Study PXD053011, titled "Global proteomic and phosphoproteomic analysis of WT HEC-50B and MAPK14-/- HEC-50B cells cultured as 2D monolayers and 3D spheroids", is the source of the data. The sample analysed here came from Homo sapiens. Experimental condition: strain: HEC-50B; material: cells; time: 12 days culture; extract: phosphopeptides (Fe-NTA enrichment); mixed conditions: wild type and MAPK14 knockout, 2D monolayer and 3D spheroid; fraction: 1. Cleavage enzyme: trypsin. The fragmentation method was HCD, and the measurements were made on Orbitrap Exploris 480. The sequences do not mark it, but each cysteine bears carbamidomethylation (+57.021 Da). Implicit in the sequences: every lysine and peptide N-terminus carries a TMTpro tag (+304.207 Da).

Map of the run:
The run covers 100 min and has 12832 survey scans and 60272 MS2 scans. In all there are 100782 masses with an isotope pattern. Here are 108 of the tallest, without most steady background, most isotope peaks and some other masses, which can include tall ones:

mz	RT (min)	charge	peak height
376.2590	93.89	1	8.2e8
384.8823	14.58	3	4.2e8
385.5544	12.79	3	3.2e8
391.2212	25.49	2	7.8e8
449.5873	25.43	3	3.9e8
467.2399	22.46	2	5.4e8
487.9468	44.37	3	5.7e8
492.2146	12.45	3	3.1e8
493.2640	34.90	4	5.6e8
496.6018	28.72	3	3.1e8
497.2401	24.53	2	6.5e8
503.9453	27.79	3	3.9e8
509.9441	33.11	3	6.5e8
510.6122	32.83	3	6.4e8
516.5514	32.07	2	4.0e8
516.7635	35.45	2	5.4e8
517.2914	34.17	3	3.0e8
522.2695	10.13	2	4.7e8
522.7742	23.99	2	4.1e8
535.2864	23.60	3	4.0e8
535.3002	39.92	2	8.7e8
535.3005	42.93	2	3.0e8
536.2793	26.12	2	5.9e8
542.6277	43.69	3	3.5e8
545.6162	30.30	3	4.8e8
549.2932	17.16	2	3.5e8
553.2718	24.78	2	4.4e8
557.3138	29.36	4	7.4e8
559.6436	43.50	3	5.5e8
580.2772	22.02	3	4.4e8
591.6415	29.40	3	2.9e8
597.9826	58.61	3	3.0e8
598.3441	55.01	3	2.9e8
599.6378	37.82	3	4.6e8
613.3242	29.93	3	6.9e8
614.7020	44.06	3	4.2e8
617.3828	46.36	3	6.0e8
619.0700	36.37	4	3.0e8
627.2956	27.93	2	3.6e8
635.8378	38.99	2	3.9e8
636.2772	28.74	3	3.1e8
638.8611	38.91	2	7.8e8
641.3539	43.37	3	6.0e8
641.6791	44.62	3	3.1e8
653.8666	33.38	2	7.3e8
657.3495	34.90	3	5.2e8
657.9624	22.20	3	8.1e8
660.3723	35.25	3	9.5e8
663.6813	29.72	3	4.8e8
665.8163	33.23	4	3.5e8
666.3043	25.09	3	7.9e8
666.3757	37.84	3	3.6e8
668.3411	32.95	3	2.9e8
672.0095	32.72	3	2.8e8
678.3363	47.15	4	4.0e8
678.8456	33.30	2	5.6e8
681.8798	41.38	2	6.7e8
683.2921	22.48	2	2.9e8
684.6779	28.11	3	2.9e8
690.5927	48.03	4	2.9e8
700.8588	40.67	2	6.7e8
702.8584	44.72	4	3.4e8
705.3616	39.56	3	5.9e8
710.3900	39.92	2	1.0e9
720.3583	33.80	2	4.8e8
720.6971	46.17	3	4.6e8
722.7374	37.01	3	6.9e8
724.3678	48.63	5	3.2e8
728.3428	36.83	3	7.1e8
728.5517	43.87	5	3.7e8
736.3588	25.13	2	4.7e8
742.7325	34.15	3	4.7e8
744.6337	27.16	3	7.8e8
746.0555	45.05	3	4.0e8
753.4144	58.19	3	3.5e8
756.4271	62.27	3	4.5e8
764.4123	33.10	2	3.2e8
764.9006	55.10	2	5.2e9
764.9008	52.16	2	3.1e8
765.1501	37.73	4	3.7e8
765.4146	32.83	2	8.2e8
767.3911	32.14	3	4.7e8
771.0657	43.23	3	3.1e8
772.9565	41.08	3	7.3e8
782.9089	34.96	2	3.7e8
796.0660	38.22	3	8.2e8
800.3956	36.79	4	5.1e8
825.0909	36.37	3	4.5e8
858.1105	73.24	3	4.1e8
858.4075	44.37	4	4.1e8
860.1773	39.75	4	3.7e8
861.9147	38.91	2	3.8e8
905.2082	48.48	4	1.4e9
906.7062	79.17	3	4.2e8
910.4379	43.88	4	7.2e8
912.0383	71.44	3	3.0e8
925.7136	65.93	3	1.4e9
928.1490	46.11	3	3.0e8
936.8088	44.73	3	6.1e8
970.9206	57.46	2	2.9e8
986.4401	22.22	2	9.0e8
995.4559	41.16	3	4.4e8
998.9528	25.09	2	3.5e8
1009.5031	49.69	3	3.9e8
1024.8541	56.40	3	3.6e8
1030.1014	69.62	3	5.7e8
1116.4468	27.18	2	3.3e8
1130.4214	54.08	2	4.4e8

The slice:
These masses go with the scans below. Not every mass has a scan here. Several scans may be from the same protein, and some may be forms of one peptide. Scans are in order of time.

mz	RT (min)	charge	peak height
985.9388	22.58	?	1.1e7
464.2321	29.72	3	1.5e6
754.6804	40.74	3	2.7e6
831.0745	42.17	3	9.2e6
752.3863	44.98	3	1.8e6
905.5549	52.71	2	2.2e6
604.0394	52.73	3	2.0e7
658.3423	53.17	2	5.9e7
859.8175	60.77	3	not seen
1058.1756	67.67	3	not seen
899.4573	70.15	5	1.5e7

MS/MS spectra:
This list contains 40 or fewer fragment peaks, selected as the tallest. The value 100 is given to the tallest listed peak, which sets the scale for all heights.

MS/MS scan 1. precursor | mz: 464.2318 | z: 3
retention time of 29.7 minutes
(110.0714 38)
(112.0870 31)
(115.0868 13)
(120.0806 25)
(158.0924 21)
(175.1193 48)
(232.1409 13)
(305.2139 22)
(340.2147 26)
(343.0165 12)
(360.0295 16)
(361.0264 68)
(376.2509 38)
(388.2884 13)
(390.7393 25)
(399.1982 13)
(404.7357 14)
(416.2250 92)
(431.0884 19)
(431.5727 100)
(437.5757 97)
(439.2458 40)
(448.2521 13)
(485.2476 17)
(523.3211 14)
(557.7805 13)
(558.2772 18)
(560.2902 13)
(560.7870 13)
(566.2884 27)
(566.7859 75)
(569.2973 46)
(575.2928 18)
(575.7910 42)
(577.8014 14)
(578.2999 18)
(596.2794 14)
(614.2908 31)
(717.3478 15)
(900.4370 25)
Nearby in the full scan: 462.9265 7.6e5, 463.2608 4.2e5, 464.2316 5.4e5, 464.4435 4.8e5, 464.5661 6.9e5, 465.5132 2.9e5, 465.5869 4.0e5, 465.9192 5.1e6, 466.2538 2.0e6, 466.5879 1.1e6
Explained peaks:
| m/z | ion |
|---|---|
| 175.12 | y1 |
| 232.14 | y2 |
| 416.23 | y4 |
| 376.25 | b1 |
| 523.32 | b2 |
| 340.21 | b3^2 |
| 404.74 | b4^2 |
| 158.09 | y1-NH3 |
| 399.20 | y4-NH3 |
| 485.25 | y5-H3PO4 |
| 614.29 | y6-H3PO4 |
| 439.25 | b5-H3PO4^2 |
| 431.57 | parent-H3PO4^3 |
| 112.09 | immonium R-NH3 |
| 120.08 | immonium F |
| 305.21 | cleaved tag |
Proposed peptides:
  AFRES[Phospho]PSGR - confident
Source protein: Signal-induced proliferation-associated 1-like protein 1 (SIPA1L1, O43166)

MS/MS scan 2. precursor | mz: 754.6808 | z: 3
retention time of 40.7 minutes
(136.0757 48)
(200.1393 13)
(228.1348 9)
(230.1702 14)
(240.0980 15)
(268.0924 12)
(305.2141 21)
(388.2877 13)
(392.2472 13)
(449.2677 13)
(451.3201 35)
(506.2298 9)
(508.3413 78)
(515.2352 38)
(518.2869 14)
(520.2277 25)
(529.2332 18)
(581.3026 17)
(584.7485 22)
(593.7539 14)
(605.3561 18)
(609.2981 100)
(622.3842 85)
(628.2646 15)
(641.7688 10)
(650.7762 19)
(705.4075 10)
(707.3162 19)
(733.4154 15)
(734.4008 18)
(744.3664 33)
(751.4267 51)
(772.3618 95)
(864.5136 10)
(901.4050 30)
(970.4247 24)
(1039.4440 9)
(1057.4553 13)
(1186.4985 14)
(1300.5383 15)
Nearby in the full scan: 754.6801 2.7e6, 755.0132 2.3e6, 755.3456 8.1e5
Explained peaks:
| m/z | ion |
|---|---|
| 451.32 | y1 |
| 508.34 | y2 |
| 622.38 | y3 |
| 751.43 | y4 |
| 864.51 | y5 |
| 392.25 | b1 |
| 449.27 | b2 |
| 609.30 | b3 |
| 772.36 | b4 |
| 901.41 | b5 |
| 605.36 | y3-NH3 |
| 733.42 | y4-H2O |
| 734.40 | y4-NH3 |
| 970.42 | b6-H3PO4 |
| 1057.46 | b7-H3PO4 |
| 1186.50 | b8-H3PO4 |
| 1300.54 | b9-H3PO4 |
| 581.30 | a3 |
| 744.37 | a4 |
| 200.14 | NL-CO internal |
| 228.13 | NL internal |
| 136.08 | immonium Y |
| 305.21 | cleaved tag |
Proposed peptides:
  SGCYES[Phospho]SENLENGK - leaning
  SGCYESS[Phospho]ENLENGK - doubtful
Same sequence; the site is what is uncertain.
Source protein: SAM and SH3 domain-containing protein 1 (SASH1, O94885)

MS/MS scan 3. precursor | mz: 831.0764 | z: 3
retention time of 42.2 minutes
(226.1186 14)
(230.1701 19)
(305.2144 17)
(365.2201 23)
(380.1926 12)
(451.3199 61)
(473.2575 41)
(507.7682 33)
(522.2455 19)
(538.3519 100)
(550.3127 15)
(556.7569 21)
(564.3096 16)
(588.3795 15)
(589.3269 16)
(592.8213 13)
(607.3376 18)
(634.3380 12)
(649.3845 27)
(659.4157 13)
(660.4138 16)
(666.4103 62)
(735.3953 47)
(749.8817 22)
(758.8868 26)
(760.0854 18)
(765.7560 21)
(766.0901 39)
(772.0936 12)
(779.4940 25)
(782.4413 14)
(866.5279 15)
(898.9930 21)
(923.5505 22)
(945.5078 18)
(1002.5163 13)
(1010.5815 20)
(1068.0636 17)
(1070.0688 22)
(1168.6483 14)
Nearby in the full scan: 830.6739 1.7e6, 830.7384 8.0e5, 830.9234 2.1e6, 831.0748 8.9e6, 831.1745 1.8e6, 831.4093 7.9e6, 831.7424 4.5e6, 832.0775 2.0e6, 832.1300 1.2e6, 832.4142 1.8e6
Explained peaks:
| m/z | ion |
|---|---|
| 451.32 | y1 |
| 538.35 | y2 |
| 666.41 | y3 |
| 779.49 | y4 |
| 866.53 | y5 |
| 923.55 | y6 |
| 1010.58 | y7 |
| 1168.65 | y9 |
| 660.41 | b3 |
| 522.25 | b6^2 |
| 649.38 | y3-NH3 |
| 365.22 | b4-H3PO4^2 |
| 945.51 | b6-H3PO4 |
| 473.26 | b6-H3PO4^2 |
| 556.76 | b7-H3PO4^2 |
| 305.21 | cleaved tag |
Proposed peptides:
  RAQS[Phospho]TDS[Phospho]LGTSGSLQSK - fairly confident
  RAQST[Phospho]DS[Phospho]LGTSGSLQSK - doubtful
Same sequence; the site is what is uncertain.
Source protein: Rab GTPase-binding effector protein 1 (RABEP1, Q15276)

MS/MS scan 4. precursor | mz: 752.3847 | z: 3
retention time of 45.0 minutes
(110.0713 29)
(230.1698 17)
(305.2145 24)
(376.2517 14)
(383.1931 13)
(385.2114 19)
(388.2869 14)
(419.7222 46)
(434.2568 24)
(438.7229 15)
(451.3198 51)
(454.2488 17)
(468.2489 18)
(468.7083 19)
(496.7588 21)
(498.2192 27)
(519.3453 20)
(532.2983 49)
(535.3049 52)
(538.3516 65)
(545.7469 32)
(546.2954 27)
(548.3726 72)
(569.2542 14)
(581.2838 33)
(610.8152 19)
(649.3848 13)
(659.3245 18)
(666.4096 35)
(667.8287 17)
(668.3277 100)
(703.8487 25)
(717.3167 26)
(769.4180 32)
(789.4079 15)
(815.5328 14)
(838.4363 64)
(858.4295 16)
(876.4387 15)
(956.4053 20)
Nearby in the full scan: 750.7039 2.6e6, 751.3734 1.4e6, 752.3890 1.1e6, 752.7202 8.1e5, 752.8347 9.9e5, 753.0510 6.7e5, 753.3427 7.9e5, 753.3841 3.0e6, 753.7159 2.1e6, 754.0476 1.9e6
Compared with scan 3, this peptide measures about 236.08 Da lighter. The peaks in common include scan 3's y1, y2 and y3.
Explained peaks:
| m/z | ion |
|---|---|
| 451.32 | y1 |
| 538.35 | y2 |
| 666.41 | y3 |
| 376.25 | b1 |
| 649.38 | y3-NH3 |
| 789.41 | b5-H3PO4 |
| 956.41 | b6-H2O |
| 305.21 | cleaved tag |
Proposed peptides:
  AQS[Phospho]TDSLGTSGSLQSK - tentative
  AQST[Phospho]DSLGTSGSLQSK - doubtful
Same sequence; the site is what is uncertain.
Source protein: Rab GTPase-binding effector protein 1 (RABEP1, Q15276)

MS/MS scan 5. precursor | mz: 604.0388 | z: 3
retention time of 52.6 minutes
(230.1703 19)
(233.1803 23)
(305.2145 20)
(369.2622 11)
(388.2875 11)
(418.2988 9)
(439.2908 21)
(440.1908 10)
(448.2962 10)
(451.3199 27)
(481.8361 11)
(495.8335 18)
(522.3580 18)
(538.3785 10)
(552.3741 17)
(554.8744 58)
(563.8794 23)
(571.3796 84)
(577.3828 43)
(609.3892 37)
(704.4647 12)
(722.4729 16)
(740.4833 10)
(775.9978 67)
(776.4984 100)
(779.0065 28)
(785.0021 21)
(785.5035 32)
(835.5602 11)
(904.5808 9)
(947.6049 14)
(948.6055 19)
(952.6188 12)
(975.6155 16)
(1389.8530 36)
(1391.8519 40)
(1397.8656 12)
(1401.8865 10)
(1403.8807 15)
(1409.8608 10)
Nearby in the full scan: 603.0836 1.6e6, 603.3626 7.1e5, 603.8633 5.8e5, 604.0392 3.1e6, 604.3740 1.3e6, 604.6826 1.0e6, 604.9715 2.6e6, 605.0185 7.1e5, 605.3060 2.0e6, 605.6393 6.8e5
Explained peaks:
| m/z | ion |
|---|---|
| 451.32 | y1 |
| 522.36 | y2 |
| 609.39 | y3 |
| 722.47 | y4 |
| 835.56 | y5 |
| 369.26 | b1^2 |
| 704.46 | y4-H2O |
| 904.58 | y6-H3PO4 |
| 975.62 | y7-H3PO4 |
| 439.29 | b3-H3PO4^2 |
| 495.83 | b4-H3PO4^2 |
| 552.37 | b5-H3PO4^2 |
| 571.38 | parent-H3PO4^3 |
| 305.21 | cleaved tag |
Proposed peptides:
  KAS[Phospho]LLSAK - confident
Source protein: SAM and SH3 domain-containing protein 1 (SASH1, O94885)

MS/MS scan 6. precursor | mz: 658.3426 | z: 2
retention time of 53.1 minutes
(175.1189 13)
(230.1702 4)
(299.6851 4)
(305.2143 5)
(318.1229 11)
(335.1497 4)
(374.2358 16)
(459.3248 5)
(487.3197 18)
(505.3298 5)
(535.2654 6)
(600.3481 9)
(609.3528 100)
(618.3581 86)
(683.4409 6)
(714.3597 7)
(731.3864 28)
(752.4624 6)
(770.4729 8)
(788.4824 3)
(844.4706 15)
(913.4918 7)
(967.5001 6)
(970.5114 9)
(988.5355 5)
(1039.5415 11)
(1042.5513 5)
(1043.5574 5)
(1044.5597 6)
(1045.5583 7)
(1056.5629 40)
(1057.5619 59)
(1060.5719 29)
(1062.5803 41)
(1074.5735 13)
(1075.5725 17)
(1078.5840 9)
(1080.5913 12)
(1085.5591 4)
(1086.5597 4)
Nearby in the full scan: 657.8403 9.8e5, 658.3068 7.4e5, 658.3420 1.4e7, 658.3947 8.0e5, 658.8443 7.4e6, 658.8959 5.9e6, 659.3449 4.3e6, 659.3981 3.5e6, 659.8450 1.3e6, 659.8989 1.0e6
Explained peaks:
| m/z | ion |
|---|---|
| 175.12 | y1 |
| 335.15 | y2 |
| 535.27 | y4 |
| 731.39 | y6 |
| 844.47 | y7 |
| 318.12 | y2-NH3 |
| 714.36 | y6-NH3 |
| 487.32 | b2-H3PO4 |
| 683.44 | b4-H3PO4 |
| 770.47 | b5-H3PO4 |
| 609.35 | parent-H3PO4^2 |
| 305.21 | cleaved tag |
Proposed peptides:
  S[Phospho]LPVSICR - confident
Source protein: SAM and SH3 domain-containing protein 1 (SASH1, O94885)

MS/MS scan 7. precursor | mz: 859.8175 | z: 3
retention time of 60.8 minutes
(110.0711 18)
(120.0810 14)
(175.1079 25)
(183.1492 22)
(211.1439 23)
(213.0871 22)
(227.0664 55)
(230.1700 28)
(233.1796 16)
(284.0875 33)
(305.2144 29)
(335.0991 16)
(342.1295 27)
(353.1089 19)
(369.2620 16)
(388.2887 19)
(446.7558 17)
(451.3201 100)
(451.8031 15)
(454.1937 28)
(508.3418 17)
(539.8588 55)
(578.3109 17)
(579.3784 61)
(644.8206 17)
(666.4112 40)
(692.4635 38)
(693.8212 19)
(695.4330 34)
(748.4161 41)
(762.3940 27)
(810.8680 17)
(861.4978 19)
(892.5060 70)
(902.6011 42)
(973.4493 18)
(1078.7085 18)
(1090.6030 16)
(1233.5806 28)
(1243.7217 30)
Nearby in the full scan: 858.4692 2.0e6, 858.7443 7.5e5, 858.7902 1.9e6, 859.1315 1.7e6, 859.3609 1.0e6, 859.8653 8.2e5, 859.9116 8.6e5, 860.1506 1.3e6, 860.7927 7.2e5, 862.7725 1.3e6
Explained peaks:
| m/z | ion |
|---|---|
| 451.32 | y1 |
| 579.38 | y2 |
| 666.41 | y3 |
| 892.51 | y5 |
| 446.76 | y5^2 |
| 1090.60 | y7 |
| 693.82 | y9^2 |
| 369.26 | b1^2 |
| 1078.71 | b4 |
| 539.86 | b4^2 |
| 695.43 | b7-H3PO4^2 |
| 305.21 | cleaved tag |
Proposed peptides:
  KLIDLES[Phospho]PTPESQK - confident
Source protein: Signal-induced proliferation-associated 1-like protein 1 (SIPA1L1, O43166)

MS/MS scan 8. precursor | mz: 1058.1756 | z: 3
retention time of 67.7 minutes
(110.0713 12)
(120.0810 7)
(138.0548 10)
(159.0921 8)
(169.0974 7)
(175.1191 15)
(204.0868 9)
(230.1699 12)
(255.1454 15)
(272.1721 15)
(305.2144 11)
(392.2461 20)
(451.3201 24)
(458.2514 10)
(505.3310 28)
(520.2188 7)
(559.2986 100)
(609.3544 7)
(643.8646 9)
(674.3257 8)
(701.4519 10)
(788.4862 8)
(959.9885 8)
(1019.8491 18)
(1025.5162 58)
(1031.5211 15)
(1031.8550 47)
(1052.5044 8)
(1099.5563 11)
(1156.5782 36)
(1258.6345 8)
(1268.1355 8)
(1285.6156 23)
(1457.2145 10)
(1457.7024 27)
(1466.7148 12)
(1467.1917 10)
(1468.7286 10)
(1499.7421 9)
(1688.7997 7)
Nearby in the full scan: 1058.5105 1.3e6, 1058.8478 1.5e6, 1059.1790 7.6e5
Explained peaks:
| m/z | ion |
|---|---|
| 175.12 | y1 |
| 272.17 | y2 |
| 458.25 | y3 |
| 559.30 | y4 |
| 674.33 | y5 |
| 1099.56 | y9 |
| 1156.58 | y10 |
| 1285.62 | y11 |
| 1499.74 | y13 |
| 392.25 | b1 |
| 505.33 | b2 |
| 701.45 | b4 |
| 788.49 | b5 |
| 609.35 | b8^2 |
| 255.15 | y2-NH3 |
| 643.86 | b9-H3PO4^2 |
| 959.99 | b14-H3PO4^2 |
| 1258.63 | b20-H3PO4^2 |
| 1025.52 | parent-H3PO4^3 |
| 1052.50 | parent-NH3^3 |
| 159.09 | immonium W |
| 305.21 | cleaved tag |
Proposed peptides:
  SLPVSICRS[Phospho]CETLEGPQTVDTWPR - confident
Source protein: SAM and SH3 domain-containing protein 1 (SASH1, O94885)

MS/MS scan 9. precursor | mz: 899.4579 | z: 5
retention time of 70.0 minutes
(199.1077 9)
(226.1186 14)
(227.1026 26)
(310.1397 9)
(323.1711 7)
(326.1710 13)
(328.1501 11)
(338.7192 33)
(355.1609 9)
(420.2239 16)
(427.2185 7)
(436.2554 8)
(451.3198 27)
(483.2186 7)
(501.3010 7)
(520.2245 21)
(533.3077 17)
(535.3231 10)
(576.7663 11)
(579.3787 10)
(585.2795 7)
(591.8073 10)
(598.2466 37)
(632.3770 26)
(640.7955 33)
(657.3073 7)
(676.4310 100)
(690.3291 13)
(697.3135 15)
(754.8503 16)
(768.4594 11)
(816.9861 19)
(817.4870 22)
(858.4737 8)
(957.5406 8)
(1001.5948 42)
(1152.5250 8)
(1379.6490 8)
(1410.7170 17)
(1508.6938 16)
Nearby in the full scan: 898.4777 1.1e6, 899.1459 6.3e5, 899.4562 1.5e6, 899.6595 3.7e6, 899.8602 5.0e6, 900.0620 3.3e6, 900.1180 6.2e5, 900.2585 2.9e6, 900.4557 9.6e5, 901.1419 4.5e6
Explained peaks:
| m/z | ion |
|---|---|
| 451.32 | y1 |
| 579.38 | y2 |
| 676.43 | y3 |
| 338.72 | y3^2 |
| 1001.59 | y6 |
| 501.30 | y6^2 |
| 768.46 | y11^2 |
| 816.99 | y12^2 |
| 520.22 | b6^2 |
| 1152.53 | b7 |
| 576.77 | b7^2 |
| 640.80 | b8^2 |
| 1379.65 | b9 |
| 690.33 | b9^2 |
| 1508.69 | b10 |
| 754.85 | b10^2 |
| 591.81 | b8-H3PO4^2 |
| 1410.72 | b10-H3PO4 |
| 199.11 | PT internal |
| 226.12 | PQ internal |
| 227.10 | EP internal |
| 310.14 | PTE-H2O internal |
| 323.17 | PPQ internal |
| 326.17 | VEP internal |
| 328.15 | PTE internal |
| 355.16 | EPGA internal |
| 420.22 | PPPQ internal |
| 427.22 | VPTE internal |
| 436.26 | PPQI internal |
| 483.22 | PGAEQ internal |
| 533.31 | PPPQI internal |
| 535.32 | PPQIV internal |
| 598.25 | PGAEQD internal |
| 632.38 | PPPQIV internal |
| 657.31 | PTEVTE internal |
| 817.49 | y12^2 isotope |
Proposed peptides:
  SHS[Phospho]LDDLQVEPGAEQDVPTEVTEPPPQIVPEVPQK - leaning
  S[Phospho]HSLDDLQVEPGAEQDVPTEVTEPPPQIVPEVPQK - doubtful
Same sequence; the site is what is uncertain.
Source protein: SAM and SH3 domain-containing protein 1 (SASH1, O94885)

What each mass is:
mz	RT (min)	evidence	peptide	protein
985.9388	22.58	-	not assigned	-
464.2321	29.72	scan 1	AFRES[Phospho]PSGR	SIPA1L1
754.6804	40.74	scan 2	SGCYES[Phospho]SENLENGK (site uncertain)	SASH1
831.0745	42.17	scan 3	RAQS[Phospho]TDS[Phospho]LGTSGSLQSK (site uncertain)	RABEP1
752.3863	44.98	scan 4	AQS[Phospho]TDSLGTSGSLQSK (site uncertain)	RABEP1
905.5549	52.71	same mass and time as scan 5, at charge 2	KAS[Phospho]LLSAK	SASH1
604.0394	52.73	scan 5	KAS[Phospho]LLSAK	SASH1
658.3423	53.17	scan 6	S[Phospho]LPVSICR	SASH1
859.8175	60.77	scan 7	KLIDLES[Phospho]PTPESQK	SIPA1L1
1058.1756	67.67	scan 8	SLPVSICRS[Phospho]CETLEGPQTVDTWPR	SASH1
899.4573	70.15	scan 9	SHS[Phospho]LDDLQVEPGAEQDVPTEVTEPPPQIVPEVPQK (site uncertain)	SASH1

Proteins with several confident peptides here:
- Scans 1 and 7: 2 peptides of Signal-induced proliferation-associated 1-like protein 1 (SIPA1L1, O43166). These scans cover residues 1251-1259 and 1543-1556 of its 1804 residues.
- Scans 2, 5, 6, 8 and 9: 5 peptides of SAM and SH3 domain-containing protein 1 (SASH1, O94885). These scans cover residues 725-738, 741-748 and 813-871 of its 1247 residues.
- Scans 3 and 4: 2 peptides of Rab GTPase-binding effector protein 1 (RABEP1, Q15276). These scans cover residues 404-420 of its 862 residues.